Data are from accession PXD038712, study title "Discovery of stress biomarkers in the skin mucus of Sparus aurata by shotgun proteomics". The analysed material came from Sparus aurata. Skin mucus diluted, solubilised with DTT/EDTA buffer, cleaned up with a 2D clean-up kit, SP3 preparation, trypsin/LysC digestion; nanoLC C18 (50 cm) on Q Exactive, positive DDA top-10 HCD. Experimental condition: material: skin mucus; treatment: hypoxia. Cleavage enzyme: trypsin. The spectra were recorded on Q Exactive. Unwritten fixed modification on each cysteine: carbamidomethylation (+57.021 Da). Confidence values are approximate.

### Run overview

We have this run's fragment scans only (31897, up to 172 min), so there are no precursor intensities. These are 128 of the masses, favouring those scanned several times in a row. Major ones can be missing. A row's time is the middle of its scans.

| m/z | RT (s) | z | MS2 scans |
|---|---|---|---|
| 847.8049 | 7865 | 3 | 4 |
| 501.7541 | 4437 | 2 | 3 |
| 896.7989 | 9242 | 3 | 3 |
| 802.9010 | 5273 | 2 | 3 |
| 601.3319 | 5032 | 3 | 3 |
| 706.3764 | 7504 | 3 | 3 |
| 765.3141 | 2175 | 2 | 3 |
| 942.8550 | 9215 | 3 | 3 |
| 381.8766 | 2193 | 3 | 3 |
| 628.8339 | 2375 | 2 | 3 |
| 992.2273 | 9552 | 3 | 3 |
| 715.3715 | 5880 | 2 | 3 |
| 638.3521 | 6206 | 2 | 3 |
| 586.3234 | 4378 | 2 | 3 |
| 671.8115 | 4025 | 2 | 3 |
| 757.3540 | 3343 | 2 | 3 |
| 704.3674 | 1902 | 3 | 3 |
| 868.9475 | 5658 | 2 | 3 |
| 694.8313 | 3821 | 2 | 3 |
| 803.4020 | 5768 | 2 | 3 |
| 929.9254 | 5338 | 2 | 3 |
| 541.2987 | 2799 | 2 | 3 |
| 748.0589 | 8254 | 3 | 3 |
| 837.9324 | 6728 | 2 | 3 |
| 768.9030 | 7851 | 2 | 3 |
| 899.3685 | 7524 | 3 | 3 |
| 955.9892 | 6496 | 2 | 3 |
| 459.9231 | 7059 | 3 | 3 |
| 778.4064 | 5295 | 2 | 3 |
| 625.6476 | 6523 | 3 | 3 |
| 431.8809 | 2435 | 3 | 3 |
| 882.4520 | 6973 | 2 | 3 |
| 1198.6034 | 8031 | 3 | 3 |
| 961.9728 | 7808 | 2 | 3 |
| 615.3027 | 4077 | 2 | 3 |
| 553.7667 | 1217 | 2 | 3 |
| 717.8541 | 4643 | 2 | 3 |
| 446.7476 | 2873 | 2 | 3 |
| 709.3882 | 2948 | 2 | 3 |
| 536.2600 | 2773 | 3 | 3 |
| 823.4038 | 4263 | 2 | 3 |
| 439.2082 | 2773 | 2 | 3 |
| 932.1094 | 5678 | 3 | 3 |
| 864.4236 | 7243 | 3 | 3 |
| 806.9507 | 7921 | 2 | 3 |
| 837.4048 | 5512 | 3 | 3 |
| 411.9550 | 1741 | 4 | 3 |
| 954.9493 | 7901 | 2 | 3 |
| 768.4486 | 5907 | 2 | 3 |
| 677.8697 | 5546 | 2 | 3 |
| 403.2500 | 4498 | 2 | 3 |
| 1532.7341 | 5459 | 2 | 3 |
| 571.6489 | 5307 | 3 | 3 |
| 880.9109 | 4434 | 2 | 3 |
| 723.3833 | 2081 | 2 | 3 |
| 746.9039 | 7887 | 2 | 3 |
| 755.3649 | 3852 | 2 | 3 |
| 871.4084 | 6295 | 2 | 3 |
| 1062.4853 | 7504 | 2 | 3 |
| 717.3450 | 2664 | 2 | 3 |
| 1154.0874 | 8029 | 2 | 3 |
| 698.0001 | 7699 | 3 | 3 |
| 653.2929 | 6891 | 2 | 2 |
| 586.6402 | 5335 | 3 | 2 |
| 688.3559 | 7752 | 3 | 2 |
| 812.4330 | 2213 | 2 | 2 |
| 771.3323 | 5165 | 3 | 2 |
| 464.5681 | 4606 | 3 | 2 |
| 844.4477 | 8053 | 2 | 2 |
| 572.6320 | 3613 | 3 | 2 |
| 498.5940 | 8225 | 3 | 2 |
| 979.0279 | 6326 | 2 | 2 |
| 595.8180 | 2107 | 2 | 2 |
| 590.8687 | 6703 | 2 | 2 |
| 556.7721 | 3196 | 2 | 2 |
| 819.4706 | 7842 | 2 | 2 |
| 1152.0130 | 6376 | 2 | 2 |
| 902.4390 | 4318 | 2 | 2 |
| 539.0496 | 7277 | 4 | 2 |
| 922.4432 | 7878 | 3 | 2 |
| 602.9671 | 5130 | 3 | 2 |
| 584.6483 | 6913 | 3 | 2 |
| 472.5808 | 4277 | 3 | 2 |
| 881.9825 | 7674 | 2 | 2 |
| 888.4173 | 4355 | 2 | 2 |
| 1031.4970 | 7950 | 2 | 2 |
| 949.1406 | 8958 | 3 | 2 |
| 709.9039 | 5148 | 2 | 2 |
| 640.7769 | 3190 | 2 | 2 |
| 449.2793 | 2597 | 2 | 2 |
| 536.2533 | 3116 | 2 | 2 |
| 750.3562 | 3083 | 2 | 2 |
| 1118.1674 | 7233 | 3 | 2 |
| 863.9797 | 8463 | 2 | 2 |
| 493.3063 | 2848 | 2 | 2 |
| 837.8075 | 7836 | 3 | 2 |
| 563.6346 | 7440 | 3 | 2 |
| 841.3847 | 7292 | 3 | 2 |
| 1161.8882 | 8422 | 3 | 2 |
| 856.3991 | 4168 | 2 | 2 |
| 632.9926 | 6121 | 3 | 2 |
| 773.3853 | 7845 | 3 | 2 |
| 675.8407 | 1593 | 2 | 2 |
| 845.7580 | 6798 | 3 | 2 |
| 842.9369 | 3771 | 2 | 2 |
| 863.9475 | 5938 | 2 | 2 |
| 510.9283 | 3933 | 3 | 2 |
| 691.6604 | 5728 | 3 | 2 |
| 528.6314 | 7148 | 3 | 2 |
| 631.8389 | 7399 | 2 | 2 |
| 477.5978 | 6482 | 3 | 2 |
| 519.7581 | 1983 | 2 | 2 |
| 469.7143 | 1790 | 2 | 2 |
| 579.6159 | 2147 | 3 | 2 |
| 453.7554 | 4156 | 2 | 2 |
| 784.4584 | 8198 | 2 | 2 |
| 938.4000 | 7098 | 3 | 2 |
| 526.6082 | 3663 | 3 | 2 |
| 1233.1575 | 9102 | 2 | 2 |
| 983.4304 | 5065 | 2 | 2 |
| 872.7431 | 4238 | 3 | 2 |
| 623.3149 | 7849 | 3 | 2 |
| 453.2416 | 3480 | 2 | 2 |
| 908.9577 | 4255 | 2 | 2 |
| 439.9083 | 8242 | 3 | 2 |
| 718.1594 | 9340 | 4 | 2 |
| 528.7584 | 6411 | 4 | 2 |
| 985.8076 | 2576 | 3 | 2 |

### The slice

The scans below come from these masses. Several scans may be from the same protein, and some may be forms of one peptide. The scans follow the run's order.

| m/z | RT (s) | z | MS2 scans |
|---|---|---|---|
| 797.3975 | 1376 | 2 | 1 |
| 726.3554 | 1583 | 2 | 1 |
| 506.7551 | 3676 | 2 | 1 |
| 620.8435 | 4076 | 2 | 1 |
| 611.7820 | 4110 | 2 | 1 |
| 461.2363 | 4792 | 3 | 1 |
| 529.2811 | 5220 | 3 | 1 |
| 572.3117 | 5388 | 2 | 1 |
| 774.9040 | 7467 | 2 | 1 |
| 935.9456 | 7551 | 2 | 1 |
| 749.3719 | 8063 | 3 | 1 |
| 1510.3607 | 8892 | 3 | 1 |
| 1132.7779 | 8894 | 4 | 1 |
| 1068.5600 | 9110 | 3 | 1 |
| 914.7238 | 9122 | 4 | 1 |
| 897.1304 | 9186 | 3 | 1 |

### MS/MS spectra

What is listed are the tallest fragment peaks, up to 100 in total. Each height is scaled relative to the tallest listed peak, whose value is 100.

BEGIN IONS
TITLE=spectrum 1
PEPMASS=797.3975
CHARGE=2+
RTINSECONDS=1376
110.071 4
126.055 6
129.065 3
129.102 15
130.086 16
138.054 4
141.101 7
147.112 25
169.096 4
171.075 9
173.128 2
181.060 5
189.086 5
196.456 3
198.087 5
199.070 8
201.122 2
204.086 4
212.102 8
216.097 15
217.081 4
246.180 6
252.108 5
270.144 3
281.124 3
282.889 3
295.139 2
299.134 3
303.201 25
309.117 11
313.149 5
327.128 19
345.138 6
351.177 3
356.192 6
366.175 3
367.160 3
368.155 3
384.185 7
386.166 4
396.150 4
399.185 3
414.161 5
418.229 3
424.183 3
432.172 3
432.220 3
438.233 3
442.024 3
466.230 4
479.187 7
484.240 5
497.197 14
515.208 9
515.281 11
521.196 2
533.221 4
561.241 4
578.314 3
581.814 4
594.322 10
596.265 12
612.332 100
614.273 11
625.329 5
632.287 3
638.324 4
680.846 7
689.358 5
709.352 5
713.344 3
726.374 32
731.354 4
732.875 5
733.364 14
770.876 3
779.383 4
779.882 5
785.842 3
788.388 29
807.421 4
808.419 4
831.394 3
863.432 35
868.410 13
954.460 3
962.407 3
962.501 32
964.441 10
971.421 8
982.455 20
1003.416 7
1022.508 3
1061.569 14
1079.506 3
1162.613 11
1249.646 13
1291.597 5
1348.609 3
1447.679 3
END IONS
Proposed sequence: ESQSTVVHNPPDGVK 99%
From: a variant or close relative of calcium/calmodulin-dependent protein kinase (camk2g2, A0A671XRV2)
Annotation: 147.112 [y1], 246.180 [y2], 303.201 [y3], 418.229 [y4], 515.281 [y5], 612.332 [y6], 726.374 [y7], 863.432 [y8], 432.220 [y8++], 962.501 [y9], 1061.569 [y10], 1162.613 [y11], 581.814 [y11++], 1249.646 [y12], 625.329 [y12++], 689.358 [y13++], 732.875 [y14++], 217.081 [b2], 345.138 [b3], 432.172 [b4], 533.221 [b5], 632.287 [b6], 731.354 [b7], 868.410 [b8], 982.455 [b9], 1079.506 [b10], 1291.597 [b12], 1348.609 [b13], 1447.679 [b14], 129.102 [y1-H2O], 130.086 [y1-NH3], 594.322 [y6-H2O], 709.352 [y7-NH3], 680.846 [y13-NH3++], 199.070 [b2-H2O], 327.128 [b3-H2O], 414.161 [b4-H2O], 515.208 [b5-H2O], 614.273 [b6-H2O], 713.344 [b7-H2O], 964.441 [b9-H2O], 189.086 [a2], 954.460 [a9], 788.388 [parent-H2O++], 173.128 [internal TV-CO], 198.087 [internal SQ-H2O], 201.122 [internal TV], 212.102 [internal NP], 216.097 [internal SQ], 252.108 [internal HN], 351.177 [internal VHN], 367.160 [internal PPDG], 424.183 [internal NPPD], 466.230 [internal PPDGV], 110.071 [immonium H]

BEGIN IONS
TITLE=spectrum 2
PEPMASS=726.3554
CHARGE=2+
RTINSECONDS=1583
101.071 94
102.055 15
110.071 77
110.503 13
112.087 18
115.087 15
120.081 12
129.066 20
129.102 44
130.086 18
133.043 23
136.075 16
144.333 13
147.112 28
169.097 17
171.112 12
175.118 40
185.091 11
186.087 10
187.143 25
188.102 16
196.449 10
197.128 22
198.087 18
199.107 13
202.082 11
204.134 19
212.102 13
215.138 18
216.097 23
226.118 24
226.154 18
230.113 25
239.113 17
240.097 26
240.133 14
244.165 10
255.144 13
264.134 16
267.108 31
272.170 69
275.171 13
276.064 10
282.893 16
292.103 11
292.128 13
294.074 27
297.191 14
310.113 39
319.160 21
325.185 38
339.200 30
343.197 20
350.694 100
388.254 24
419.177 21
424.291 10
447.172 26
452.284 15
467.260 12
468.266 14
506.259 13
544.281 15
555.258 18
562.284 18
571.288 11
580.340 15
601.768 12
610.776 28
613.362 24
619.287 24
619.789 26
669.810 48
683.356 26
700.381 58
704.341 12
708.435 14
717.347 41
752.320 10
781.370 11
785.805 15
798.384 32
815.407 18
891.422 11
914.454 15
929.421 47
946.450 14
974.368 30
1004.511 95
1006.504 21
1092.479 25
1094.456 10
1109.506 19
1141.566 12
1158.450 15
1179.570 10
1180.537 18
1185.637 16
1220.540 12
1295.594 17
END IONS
Proposed sequence: LTQYMDSQGRPR 99%
From: calcium/calmodulin-dependent protein kinase (camk2g2, A0A671XRV2)
Annotation: 175.118 [y1], 272.170 [y2], 700.381 [y6], 350.694 [y6++], 815.407 [y7], 946.450 [y8], 1109.506 [y9], 555.258 [y9++], 619.287 [y10++], 669.810 [y11++], 215.138 [b2], 343.197 [b3], 506.259 [b4], 752.320 [b6], 1180.537 [b10], 255.144 [y2-NH3], 468.266 [y4-NH3], 683.356 [y6-NH3], 798.384 [y7-NH3], 929.421 [y8-NH3], 1092.479 [y9-NH3], 1220.540 [y10-NH3], 610.776 [y10-NH3++], 197.128 [b2-H2O], 325.185 [b3-H2O], 187.143 [a2], 717.347 [parent-H2O++], 101.071 [immonium Q], 112.087 [immonium R-NH3], 136.075 [immonium Y], 619.789 [y10++ M+1]

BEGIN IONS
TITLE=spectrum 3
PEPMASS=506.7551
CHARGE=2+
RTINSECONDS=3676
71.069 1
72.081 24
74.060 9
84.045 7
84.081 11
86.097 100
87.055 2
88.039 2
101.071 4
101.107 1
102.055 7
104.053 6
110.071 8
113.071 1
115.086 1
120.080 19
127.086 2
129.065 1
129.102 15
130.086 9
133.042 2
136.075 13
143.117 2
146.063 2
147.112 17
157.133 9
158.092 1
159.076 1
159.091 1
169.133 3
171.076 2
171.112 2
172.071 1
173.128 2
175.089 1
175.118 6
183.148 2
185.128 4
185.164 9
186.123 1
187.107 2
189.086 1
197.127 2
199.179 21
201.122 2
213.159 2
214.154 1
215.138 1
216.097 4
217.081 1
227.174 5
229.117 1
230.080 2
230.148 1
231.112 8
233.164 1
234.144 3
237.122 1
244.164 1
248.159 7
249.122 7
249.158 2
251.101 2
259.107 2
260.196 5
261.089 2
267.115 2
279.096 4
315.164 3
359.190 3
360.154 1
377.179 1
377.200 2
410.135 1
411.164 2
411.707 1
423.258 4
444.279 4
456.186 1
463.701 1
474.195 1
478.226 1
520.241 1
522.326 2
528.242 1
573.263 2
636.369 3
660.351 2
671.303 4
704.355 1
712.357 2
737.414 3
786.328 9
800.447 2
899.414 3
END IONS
Proposed sequence: LLDYMETK 99%
From: Eukaryotic translation initiation factor 3 subunit C (EIF3C, A0A671YKL5)
Annotation: 147.112 [y1], 248.159 [y2], 377.200 [y3], 671.303 [y5], 786.328 [y6], 899.414 [y7], 227.174 [b2], 129.102 [y1-H2O], 130.086 [y1-NH3], 230.148 [y2-H2O], 359.190 [y3-H2O], 199.179 [a2], 201.122 [internal LD-CO], 229.117 [internal LD], 251.101 [internal DY-CO], 261.089 [internal ME], 279.096 [internal DY], 410.135 [internal DYM], 74.060 [immonium T], 84.045 [immonium E-H2O], 84.081 [immonium K-NH3], 86.097 [immonium L/I], 88.039 [immonium D], 101.107 [immonium K], 102.055 [immonium E], 104.053 [immonium M], 136.075 [immonium Y]

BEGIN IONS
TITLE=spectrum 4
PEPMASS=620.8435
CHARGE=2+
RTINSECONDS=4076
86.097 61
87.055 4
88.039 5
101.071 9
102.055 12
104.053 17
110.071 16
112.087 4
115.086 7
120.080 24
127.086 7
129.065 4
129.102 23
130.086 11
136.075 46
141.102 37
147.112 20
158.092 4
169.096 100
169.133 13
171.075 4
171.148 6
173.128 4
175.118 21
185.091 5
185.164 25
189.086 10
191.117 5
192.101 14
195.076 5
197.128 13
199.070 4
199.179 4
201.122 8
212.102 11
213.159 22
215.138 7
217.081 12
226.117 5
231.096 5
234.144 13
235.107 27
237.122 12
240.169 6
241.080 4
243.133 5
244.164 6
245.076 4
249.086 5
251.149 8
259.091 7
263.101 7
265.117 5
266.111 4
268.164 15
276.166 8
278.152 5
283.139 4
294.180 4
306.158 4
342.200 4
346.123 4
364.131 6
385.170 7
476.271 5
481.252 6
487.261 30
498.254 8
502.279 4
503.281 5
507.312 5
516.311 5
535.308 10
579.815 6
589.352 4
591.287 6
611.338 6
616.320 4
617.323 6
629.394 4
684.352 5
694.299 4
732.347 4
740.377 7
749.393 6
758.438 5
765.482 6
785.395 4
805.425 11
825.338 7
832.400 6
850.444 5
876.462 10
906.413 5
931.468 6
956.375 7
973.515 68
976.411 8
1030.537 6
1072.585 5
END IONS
Proposed sequence: APVPASELLESK 99%
From: Plectin (pleca, A0A671YRC3)
Annotation: 147.112 [y1], 234.144 [y2], 476.271 [y4], 589.352 [y5], 805.425 [y7], 876.462 [y8], 973.515 [y9], 487.261 [y9++], 1072.585 [y10], 169.096 [b2], 268.164 [b3], 129.102 [y1-H2O], 130.086 [y1-NH3], 141.102 [a2], 240.169 [a3], 294.180 [internal PVP], 385.170 [internal PASE], 498.254 [internal PASEL], 611.338 [internal PASELL], 86.097 [immonium L/I], 102.055 [immonium E]

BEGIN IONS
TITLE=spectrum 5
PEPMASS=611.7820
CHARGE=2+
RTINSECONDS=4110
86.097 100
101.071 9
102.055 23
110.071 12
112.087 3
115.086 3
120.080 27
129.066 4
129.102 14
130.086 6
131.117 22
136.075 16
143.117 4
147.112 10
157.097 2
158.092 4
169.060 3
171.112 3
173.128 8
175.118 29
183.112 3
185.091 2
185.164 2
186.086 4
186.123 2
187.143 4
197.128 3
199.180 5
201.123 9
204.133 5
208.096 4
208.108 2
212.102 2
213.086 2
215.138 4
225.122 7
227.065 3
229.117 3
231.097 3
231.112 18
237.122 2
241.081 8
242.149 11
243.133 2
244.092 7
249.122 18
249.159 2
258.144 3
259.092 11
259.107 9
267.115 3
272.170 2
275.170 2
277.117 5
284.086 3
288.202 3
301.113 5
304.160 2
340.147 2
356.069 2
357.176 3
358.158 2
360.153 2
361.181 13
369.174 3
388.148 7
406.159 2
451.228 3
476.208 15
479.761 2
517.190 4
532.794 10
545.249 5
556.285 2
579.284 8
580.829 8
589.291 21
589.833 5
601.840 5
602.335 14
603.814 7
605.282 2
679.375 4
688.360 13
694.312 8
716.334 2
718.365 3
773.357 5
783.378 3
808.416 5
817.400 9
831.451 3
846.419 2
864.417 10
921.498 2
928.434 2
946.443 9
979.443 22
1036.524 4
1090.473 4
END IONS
Proposed sequence: EFEEVIDADR 99%
From: 45 kDa calcium-binding protein (SDF4, A0A671TYE4)
Annotation: 175.118 [y1], 361.181 [y3], 476.208 [y4], 589.291 [y5], 688.360 [y6], 817.400 [y7], 946.443 [y8], 277.117 [b2], 406.159 [b3], 158.092 [y1-NH3], 928.434 [y8-H2O], 259.107 [b2-H2O], 388.148 [b3-H2O], 517.190 [b4-H2O], 102.055 [a1], 249.122 [a2], 201.123 [internal EV-CO], 229.117 [internal EV], 231.097 [internal EE-CO], 241.081 [internal EE-H2O], 259.092 [internal EE], 340.147 [internal EEV-H2O], 358.158 [internal EEV], 86.097 [immonium L/I], 112.087 [immonium R-NH3], 120.080 [immonium F]
Probably mixed in: LQDGLDQFER (2+, m/z 610.80): 242.149 [b2], 304.160 [y2], 357.176 [b3], 451.228 [y3], 579.284 [y4], 694.312 [y5], 864.417 [y7], 979.443 [y8]

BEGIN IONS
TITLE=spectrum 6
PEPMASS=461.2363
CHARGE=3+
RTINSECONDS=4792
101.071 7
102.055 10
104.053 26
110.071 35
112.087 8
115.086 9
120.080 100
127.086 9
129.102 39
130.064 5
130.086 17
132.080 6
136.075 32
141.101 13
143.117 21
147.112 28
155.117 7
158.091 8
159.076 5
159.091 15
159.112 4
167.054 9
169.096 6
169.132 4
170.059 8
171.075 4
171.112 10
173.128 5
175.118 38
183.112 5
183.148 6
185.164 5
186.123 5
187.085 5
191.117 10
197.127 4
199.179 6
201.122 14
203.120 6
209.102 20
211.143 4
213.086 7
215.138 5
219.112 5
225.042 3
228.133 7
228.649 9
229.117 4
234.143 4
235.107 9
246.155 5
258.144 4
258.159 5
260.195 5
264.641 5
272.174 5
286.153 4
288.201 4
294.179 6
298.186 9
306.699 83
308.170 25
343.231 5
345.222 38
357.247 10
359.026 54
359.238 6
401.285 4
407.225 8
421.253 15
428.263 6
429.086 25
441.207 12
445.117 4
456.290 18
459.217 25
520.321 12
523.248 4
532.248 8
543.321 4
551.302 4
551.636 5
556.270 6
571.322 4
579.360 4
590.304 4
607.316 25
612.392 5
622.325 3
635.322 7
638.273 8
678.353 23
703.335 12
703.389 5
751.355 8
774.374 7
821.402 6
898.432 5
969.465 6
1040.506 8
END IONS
Proposed sequence: KGGESPFAFDGIR selected as M+1 99%
From: Plectin (pleca, A0A671YRC3)
Annotation: 175.118 [y1], 288.201 [y2], 345.222 [y3], 607.316 [y5], 678.353 [y6], 186.123 [b2], 459.217 [b5], 556.270 [b6], 703.335 [b7], 774.374 [b8], 158.091 [y1-NH3], 169.096 [b2-NH3], 441.207 [b5-H2O], 102.055 [immonium E], 112.087 [immonium R-NH3], 120.080 [immonium F]

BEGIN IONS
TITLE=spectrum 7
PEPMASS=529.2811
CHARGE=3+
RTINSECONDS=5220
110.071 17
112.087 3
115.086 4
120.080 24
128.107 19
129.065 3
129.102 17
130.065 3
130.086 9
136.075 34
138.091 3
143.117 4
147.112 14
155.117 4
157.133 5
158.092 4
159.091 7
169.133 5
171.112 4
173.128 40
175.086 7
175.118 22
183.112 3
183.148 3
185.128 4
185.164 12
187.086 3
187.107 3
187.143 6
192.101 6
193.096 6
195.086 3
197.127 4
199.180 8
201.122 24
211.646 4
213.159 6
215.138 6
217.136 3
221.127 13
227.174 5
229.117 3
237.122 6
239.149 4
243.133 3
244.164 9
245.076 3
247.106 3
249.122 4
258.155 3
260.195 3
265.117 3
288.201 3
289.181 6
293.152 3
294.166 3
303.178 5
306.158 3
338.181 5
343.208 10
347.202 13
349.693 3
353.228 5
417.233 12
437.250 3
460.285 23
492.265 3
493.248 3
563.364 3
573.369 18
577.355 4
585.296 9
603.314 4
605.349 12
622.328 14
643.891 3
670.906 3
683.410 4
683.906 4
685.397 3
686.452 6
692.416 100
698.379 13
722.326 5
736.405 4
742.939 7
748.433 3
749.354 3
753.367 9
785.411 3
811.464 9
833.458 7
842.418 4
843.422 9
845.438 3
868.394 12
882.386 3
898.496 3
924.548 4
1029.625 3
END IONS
Proposed sequence: HRPTLIDMGQVYR 99%
From: Plectin (pleca, A0A671YRC3)
Annotation: 175.118 [y1], 338.181 [y2], 437.250 [y3], 622.328 [y5], 753.367 [y6], 868.394 [y7], 294.166 [b2], 492.265 [b4], 605.349 [b5], 303.178 [b5++], 833.458 [b7], 417.233 [b7++], 158.092 [y1-NH3], 187.107 [b3-H2O++], 577.355 [a5], 110.071 [immonium H], 112.087 [immonium R-NH3], 136.075 [immonium Y]
Probably mixed in: VTPTRTEIIILATR (3+, m/z 528.65): 201.122 [b2], 347.202 [y3], 460.285 [y4], 573.369 [y5], 686.452 [y6], 785.411 [b7], 898.496 [b8], 1029.625 [y9]

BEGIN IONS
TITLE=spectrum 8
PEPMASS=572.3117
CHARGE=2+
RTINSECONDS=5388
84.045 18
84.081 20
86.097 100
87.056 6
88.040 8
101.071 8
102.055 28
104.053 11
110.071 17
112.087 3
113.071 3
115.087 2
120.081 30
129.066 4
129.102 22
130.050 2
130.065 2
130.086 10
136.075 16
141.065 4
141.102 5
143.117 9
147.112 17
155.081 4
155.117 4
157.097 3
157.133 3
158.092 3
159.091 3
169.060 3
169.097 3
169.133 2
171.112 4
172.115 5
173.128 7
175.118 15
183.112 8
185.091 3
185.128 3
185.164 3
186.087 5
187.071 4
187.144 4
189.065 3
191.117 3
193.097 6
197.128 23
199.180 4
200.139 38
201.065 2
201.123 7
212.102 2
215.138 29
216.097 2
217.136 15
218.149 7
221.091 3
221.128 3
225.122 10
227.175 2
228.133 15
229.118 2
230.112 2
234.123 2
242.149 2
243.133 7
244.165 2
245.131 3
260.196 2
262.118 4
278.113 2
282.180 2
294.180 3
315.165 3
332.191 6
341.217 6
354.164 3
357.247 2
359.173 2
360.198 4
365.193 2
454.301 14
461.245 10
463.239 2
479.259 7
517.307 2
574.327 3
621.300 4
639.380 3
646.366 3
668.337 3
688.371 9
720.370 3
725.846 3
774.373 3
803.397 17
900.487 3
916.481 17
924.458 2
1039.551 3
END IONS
Proposed sequence: NLLDNITGQR 99%
From: Plectin (pleca, A0A671YRC3)
Annotation: 175.118 [y1], 360.198 [y3], 461.245 [y4], 574.327 [y5], 688.371 [y6], 803.397 [y7], 916.481 [y8], 228.133 [b2], 341.217 [b3], 158.092 [y1-NH3], 87.056 [a1], 200.139 [a2], 84.045 [immonium Q-NH3], 86.097 [immonium L/I], 88.040 [immonium D], 101.071 [immonium Q], 112.087 [immonium R-NH3]

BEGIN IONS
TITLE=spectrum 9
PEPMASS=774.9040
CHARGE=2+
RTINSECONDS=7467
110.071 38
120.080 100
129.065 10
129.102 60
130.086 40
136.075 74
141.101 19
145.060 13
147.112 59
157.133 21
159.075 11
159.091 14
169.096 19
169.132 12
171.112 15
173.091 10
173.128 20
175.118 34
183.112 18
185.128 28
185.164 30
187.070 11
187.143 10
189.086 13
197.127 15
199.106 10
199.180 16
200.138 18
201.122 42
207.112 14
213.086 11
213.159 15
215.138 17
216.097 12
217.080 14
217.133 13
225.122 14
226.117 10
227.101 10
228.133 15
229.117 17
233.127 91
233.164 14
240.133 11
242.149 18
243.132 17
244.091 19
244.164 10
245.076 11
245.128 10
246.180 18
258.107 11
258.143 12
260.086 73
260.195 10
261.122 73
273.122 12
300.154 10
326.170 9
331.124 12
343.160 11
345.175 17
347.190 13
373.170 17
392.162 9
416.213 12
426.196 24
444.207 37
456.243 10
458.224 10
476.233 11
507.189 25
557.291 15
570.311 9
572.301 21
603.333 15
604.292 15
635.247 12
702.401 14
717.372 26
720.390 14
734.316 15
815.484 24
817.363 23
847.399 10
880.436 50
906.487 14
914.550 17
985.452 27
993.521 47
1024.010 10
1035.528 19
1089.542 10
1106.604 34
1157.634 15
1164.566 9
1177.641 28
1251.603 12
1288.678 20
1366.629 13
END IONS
Proposed sequence: PYMDQVIVEEVVK 99%
From: Conserved oligomeric Golgi complex subunit 2 (COG2, A0A671TR30)
Annotation: 147.112 [y1], 246.180 [y2], 603.333 [y5], 702.401 [y6], 815.484 [y7], 914.550 [y8], 1157.634 [y10], 1288.678 [y11], 261.122 [b2], 392.162 [b3], 507.189 [b4], 635.247 [b5], 734.316 [b6], 847.399 [b7], 129.102 [y1-H2O], 130.086 [y1-NH3], 570.311 [y10-H2O++], 717.372 [y12-H2O++], 233.127 [a2], 343.160 [internal DQV], 456.243 [internal DQVI], 136.075 [immonium Y]

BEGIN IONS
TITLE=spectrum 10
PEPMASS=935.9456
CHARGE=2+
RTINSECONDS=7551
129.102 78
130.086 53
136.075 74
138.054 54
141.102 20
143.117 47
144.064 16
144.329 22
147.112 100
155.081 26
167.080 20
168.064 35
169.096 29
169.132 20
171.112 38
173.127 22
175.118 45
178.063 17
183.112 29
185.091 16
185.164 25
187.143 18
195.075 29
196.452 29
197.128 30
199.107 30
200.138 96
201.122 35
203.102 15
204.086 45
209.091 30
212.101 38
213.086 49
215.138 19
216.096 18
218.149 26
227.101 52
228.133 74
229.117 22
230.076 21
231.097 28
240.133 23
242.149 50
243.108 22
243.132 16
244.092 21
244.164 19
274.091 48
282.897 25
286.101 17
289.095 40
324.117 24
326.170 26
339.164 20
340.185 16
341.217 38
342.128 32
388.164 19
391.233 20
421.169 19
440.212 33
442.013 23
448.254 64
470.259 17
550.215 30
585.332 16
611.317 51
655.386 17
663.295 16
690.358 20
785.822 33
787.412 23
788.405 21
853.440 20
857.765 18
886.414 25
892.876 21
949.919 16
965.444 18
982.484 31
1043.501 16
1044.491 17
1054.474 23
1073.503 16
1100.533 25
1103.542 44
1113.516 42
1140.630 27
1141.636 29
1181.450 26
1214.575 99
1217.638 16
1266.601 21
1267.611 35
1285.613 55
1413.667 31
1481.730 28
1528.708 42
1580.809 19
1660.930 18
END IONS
Proposed sequence: ETLNQATMELEYGPFK 99%
From: Plectin (pleca, A0A671YRC3)
Annotation: 147.112 [y1], 391.233 [y3], 448.254 [y4], 611.317 [y5], 853.440 [y7], 982.484 [y8], 1113.516 [y9], 1214.575 [y10], 1285.613 [y11], 1413.667 [y12], 231.097 [b2], 129.102 [y1-H2O], 130.086 [y1-NH3], 213.086 [b2-H2O], 326.170 [b3-H2O], 440.212 [b4-H2O], 203.102 [a2], 136.075 [immonium Y]

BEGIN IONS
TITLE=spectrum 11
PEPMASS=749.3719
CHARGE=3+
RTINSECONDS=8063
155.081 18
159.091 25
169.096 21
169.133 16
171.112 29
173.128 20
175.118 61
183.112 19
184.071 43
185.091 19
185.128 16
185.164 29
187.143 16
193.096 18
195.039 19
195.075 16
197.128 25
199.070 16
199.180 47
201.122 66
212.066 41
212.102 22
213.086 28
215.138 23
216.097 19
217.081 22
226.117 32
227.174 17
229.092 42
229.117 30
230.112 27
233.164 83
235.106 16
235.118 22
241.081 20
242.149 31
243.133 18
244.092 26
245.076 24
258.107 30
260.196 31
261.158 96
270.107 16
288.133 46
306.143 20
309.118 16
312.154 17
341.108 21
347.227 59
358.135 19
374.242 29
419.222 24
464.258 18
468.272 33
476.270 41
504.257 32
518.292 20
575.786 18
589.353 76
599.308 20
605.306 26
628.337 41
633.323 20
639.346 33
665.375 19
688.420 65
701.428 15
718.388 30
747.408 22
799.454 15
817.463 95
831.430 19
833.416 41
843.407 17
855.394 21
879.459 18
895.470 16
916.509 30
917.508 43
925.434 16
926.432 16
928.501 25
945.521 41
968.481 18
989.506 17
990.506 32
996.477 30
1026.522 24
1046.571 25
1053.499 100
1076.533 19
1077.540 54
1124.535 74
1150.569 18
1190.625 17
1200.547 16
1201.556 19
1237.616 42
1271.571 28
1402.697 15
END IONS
Proposed sequence: NNEDLKLDEETQEVLESLK 99%
From: 45 kDa calcium-binding protein (SDF4, A0A671TYE4)
Annotation: 260.196 [y2], 347.227 [y3], 476.270 [y4], 589.353 [y5], 688.420 [y6], 817.463 [y7], 945.521 [y8], 1046.571 [y9], 229.092 [b2], 358.135 [b3], 799.454 [y7-H2O], 928.501 [y8-NH3], 464.258 [y8-H2O++], 212.066 [b2-NH3], 341.108 [b3-NH3]

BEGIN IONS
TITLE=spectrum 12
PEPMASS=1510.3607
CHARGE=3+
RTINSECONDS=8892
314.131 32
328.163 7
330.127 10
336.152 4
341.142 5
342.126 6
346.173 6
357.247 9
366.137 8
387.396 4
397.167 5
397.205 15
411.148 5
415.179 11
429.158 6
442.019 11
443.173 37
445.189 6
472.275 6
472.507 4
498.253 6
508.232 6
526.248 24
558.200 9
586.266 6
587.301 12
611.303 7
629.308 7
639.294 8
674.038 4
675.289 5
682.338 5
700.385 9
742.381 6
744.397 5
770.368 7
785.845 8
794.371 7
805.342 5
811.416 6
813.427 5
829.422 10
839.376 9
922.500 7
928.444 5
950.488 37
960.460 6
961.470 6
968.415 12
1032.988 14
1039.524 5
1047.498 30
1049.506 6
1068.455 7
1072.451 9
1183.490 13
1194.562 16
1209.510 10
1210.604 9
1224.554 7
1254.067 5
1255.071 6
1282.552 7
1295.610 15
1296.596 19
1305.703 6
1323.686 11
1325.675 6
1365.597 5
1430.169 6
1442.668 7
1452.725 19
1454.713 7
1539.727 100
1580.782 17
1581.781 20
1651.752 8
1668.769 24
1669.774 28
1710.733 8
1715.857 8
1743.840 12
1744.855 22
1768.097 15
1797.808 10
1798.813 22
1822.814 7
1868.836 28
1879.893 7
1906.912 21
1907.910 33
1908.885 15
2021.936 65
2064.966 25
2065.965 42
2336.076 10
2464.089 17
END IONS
Proposed sequence: ISVEEALAHPYLEQYYDPTDEPVAEEPFTFSMELDDLPK selected as M+1 90%
From: Mitogen-activated protein kinase (MAPK3, A0A671UCI2)
Annotation: 357.247 [y3], 472.275 [y4], 587.301 [y5], 700.385 [y6], 829.422 [y7], 960.460 [y8], 1047.498 [y9], 1194.562 [y10], 1295.610 [y11], 1442.668 [y12], 1539.727 [y13], 770.368 [y13++], 1668.769 [y14], 1797.808 [y15], 1868.836 [y16], 2064.966 [y18], 1032.988 [y18++], 1254.067 [y22++], 629.308 [b6], 813.427 [b8], 950.488 [b9], 1210.604 [b11], 1323.686 [b12], 1452.725 [b13], 1580.782 [b14], 1743.840 [b15], 1906.912 [b16], 2021.936 [b17], 2464.089 [b21], 811.416 [y7-H2O], 1651.752 [y14-NH3], 611.303 [b6-H2O], 1715.857 [a15], 314.131 [internal DPT], 328.163 [internal PFT-H2O], 330.127 [internal EEA], 336.152 [internal TFS], 342.126 [internal DEP], 346.173 [internal PFT], 397.205 [internal EPVA], 429.158 [internal DPTD], 443.173 [internal PTDE], 445.189 [internal SVEE], 526.248 [internal PVAEE], 639.294 [internal PTDEPV], 794.371 [internal PYLEQY], 961.470 [y8 M+1], 1581.781 [b14 M+1], 1669.774 [y14 M+1], 1744.855 [b15 M+1], 1798.813 [y15 M+1], 1907.910 [b16 M+1], 2065.965 [y18 M+1]

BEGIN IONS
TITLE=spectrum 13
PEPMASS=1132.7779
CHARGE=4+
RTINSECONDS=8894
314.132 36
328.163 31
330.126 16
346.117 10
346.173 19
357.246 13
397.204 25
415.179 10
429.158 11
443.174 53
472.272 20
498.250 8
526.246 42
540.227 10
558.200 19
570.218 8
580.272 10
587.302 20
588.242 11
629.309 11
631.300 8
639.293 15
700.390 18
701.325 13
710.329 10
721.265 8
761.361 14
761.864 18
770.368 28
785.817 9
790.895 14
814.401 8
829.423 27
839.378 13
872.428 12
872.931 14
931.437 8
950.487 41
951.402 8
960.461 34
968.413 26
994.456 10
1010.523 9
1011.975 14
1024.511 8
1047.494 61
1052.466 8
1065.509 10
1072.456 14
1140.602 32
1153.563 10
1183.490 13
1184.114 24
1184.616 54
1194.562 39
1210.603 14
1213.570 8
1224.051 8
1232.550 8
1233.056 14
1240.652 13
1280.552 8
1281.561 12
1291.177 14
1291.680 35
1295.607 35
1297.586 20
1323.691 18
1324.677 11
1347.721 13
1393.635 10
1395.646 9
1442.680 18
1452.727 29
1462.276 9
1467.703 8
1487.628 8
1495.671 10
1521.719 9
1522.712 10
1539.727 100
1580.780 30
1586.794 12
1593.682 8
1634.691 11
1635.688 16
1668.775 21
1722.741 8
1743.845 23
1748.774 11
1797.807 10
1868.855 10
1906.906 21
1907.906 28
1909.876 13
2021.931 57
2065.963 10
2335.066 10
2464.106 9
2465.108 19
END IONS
Proposed sequence: ISVEEALAHPYLEQYYDPTDEPVAEEPFTFSMELDDLPK 99%
From: Mitogen-activated protein kinase (MAPK3, A0A671UCI2)
Annotation: 357.246 [y3], 472.272 [y4], 587.302 [y5], 700.390 [y6], 829.423 [y7], 960.461 [y8], 1047.494 [y9], 1194.562 [y10], 1295.607 [y11], 1442.680 [y12], 1539.727 [y13], 770.368 [y13++], 1668.775 [y14], 1797.807 [y15], 1868.855 [y16], 629.309 [b6], 950.487 [b9], 1210.603 [b11], 1323.691 [b12], 1452.727 [b13], 1580.780 [b14], 790.895 [b14++], 1743.845 [b15], 872.428 [b15++], 1906.906 [b16], 2021.931 [b17], 2335.066 [b20], 2464.106 [b21], 1232.550 [b21++], 1521.719 [y13-H2O], 1522.712 [y13-NH3], 761.361 [y13-H2O++], 1224.051 [b21-NH3++], 314.132 [internal DPT], 328.163 [internal PFT-H2O], 330.126 [internal EEA], 346.173 [internal PFT], 397.204 [internal EPVA], 429.158 [internal DPTD], 443.174 [internal PTDE], 526.246 [internal PVAEE], 540.227 [internal PTDEP], 570.218 [internal QYYD], 580.272 [internal PFTFS], 631.300 [internal PYLEQ], 639.293 [internal PTDEPV], 761.864 [y13-H2O++ M+1], 872.931 [b15++ M+1], 1233.056 [b21++ M+1], 1907.906 [b16 M+1], 2465.108 [b21 M+1]

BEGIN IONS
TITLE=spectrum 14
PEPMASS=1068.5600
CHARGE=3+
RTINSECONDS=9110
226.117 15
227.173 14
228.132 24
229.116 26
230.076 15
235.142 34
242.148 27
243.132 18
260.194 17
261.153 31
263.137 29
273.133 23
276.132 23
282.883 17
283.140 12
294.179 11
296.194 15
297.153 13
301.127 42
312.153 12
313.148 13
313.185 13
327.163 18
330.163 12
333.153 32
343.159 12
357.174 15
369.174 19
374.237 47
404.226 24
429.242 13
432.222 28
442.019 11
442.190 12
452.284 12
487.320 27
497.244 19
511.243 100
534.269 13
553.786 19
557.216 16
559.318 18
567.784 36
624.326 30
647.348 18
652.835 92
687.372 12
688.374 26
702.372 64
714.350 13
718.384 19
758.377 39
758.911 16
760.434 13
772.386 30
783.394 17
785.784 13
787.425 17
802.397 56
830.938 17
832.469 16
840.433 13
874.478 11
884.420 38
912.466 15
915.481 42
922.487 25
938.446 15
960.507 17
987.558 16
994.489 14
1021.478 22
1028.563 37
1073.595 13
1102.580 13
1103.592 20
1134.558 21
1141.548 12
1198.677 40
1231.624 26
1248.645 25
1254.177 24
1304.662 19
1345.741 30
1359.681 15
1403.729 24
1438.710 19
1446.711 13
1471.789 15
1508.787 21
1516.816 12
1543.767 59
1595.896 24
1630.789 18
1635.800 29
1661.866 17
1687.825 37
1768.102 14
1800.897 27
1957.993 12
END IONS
Proposed sequence: HYLDQLNHILGVLGSPSQEDLNCIINLK 99%
From: Mitogen-activated protein kinase (MAPK3, A0A671UCI2)
Annotation: 260.194 [y2], 374.237 [y3], 487.320 [y4], 760.434 [y6], 874.478 [y7], 987.558 [y8], 1102.580 [y9], 1231.624 [y10], 1359.681 [y11], 1446.711 [y12], 1543.767 [y13], 772.386 [y13++], 1630.789 [y14], 1687.825 [y15], 1800.897 [y16], 301.127 [b2], 884.420 [b7], 1021.478 [b8], 511.243 [b8++], 1134.558 [b9], 567.784 [b9++], 624.326 [b10++], 1304.662 [b11], 652.835 [b11++], 1403.729 [b12], 702.372 [b12++], 1516.816 [b13], 758.911 [b13++], 787.425 [b14++], 830.938 [b15++], 273.133 [a2], 227.173 [internal IL], 228.132 [internal LN], 229.116 [internal LD], 242.148 [internal QL], 313.148 [internal PSQ], 343.159 [internal DLN], 357.174 [internal LDQ], 442.190 [internal PSQE], 557.216 [internal PSQED]

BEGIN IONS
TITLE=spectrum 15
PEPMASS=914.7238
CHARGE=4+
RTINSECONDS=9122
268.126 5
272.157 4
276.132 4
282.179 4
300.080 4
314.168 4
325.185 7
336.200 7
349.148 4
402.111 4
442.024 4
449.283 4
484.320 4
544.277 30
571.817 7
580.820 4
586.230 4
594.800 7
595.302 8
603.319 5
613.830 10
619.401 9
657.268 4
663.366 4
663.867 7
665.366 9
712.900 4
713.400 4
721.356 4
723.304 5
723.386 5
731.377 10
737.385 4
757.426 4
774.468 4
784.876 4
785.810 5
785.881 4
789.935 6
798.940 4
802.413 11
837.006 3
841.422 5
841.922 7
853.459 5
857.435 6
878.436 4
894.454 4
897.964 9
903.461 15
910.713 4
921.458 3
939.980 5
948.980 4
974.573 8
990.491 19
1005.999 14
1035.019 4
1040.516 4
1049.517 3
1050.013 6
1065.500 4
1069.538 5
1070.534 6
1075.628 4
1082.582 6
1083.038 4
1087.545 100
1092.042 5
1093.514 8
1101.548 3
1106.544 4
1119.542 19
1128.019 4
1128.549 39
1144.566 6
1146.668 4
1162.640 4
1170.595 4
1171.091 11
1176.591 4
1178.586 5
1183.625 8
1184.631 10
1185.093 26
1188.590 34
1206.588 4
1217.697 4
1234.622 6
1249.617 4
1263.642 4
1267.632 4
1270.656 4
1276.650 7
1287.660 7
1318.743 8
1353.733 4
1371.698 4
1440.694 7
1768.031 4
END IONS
Proposed sequence: ASAYMDNALRPLHQLLTDSTGLVTPSTAQEWLR 90%
From: Conserved oligomeric Golgi complex subunit 2 (COG2, A0A671TR30)
Annotation: 603.319 [y4], 731.377 [y5], 802.413 [y6], 903.461 [y7], 990.491 [y8], 1087.545 [y9], 544.277 [y9++], 1188.590 [y10], 594.800 [y10++], 1287.660 [y11], 857.435 [y30++++], 1440.694 [b13], 784.876 [b14++], 841.422 [b15++], 897.964 [b16++], 1005.999 [b18++], 1049.517 [b19++], 1128.549 [b21++], 1185.093 [b22++], 1234.622 [b23++], 1069.538 [y9-H2O], 939.980 [b17-NH3++], 1040.516 [b19-H2O++], 1119.542 [b21-H2O++], 272.157 [internal TGL], 595.302 [y10++ M+1], 841.922 [b15++ M+1], 1050.013 [b19++ M+1], 1070.534 [y9-H2O M+1]

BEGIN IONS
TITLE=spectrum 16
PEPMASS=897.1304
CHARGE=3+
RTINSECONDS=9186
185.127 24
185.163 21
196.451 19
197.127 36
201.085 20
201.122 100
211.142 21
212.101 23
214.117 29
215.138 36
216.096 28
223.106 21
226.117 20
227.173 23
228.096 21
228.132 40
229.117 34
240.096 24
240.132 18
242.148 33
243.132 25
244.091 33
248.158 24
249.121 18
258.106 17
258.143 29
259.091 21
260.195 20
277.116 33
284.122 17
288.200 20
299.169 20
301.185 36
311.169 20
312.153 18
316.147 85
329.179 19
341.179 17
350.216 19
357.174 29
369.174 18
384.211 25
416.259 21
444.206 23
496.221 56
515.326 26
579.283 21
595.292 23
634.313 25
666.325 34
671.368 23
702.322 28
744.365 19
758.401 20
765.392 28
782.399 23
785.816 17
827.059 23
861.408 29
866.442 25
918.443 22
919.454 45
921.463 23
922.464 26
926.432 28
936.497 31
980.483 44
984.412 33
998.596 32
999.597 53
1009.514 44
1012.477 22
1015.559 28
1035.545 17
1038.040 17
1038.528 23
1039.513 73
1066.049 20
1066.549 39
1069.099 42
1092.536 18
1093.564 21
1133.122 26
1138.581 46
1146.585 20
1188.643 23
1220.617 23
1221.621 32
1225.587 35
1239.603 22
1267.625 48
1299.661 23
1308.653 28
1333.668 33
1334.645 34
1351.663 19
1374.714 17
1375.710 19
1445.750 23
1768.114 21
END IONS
Proposed sequence: FEALAAHDALVELSGALNTVAVSMMK selected as M+1 90%
From: Fumarate hydratase, mitochondrial (FH, A0A671VNF3)
Annotation: 496.221 [y4], 595.292 [y5], 666.325 [y6], 765.392 [y7], 866.442 [y8], 980.483 [y9], 1093.564 [y10], 1221.621 [y12], 1308.653 [y13], 277.116 [b2], 926.432 [b9], 1039.513 [b10], 1138.581 [b11], 1267.625 [b12], 634.313 [b12++], 1146.585 [y11-H2O], 1038.528 [b21-H2O++], 249.121 [a2], 216.096 [internal SGA], 240.132 [internal LSG-H2O], 242.148 [internal GAL], 258.143 [internal LSG], 299.169 [internal ALN], 311.169 [internal LNT-H2O], 329.179 [internal LNT]

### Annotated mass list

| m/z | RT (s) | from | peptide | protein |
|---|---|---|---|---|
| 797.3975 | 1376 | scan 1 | ESQSTVVHNPPDGVK | a variant or close relative of camk2g2 |
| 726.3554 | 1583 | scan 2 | LTQYMDSQGRPR | camk2g2 |
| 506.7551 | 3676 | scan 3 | LLDYMETK | EIF3C |
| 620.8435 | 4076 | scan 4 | APVPASELLESK | pleca |
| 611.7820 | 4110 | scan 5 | EFEEVIDADR | SDF4 |
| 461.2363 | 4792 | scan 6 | KGGESPFAFDGIR selected as M+1 | pleca |
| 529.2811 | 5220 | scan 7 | HRPTLIDMGQVYR | pleca |
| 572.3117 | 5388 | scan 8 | NLLDNITGQR | pleca |
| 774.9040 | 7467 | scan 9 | PYMDQVIVEEVVK | COG2 |
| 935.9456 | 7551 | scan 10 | ETLNQATMELEYGPFK | pleca |
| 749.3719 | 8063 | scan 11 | NNEDLKLDEETQEVLESLK | SDF4 |
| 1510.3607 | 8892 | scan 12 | ISVEEALAHPYLEQYYDPTDEPVAEEPFTFSMELDDLPK selected as M+1 | MAPK3 |
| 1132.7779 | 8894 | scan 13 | ISVEEALAHPYLEQYYDPTDEPVAEEPFTFSMELDDLPK | MAPK3 |
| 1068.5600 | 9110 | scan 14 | HYLDQLNHILGVLGSPSQEDLNCIINLK | MAPK3 |
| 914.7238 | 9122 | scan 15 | ASAYMDNALRPLHQLLTDSTGLVTPSTAQEWLR | COG2 |
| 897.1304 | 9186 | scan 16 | FEALAAHDALVELSGALNTVAVSMMK selected as M+1 | Fumarate hydratase, mitochondrial (A0A671VNF3) |

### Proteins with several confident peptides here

- Scans 1 and 2: 2 peptides of calcium/calmodulin-dependent protein kinase (camk2g2, A0A671XRV2) or of its close relatives.
- Scans 4, 6, 7, 8 and 10: 5 peptides of Plectin (pleca, A0A671YRC3). These scans cover residues 374-386, 2841-2853, 3180-3191, 3433-3448 and 4501-4510 of its 4731 residues.
- Scans 5 and 11: 2 peptides of 45 kDa calcium-binding protein (SDF4, A0A671TYE4). These scans cover residues 178-196 and 280-289 of its 357 residues.
- Scans 9 and 15: 2 peptides of Conserved oligomeric Golgi complex subunit 2 (COG2, A0A671TR30). These scans cover residues 249-261 and 596-628 of its 728 residues.
- Scans 12, 13 and 14: 2 peptides of Mitogen-activated protein kinase (MAPK3, A0A671UCI2). These scans cover residues 262-289 and 332-370 of its 394 residues.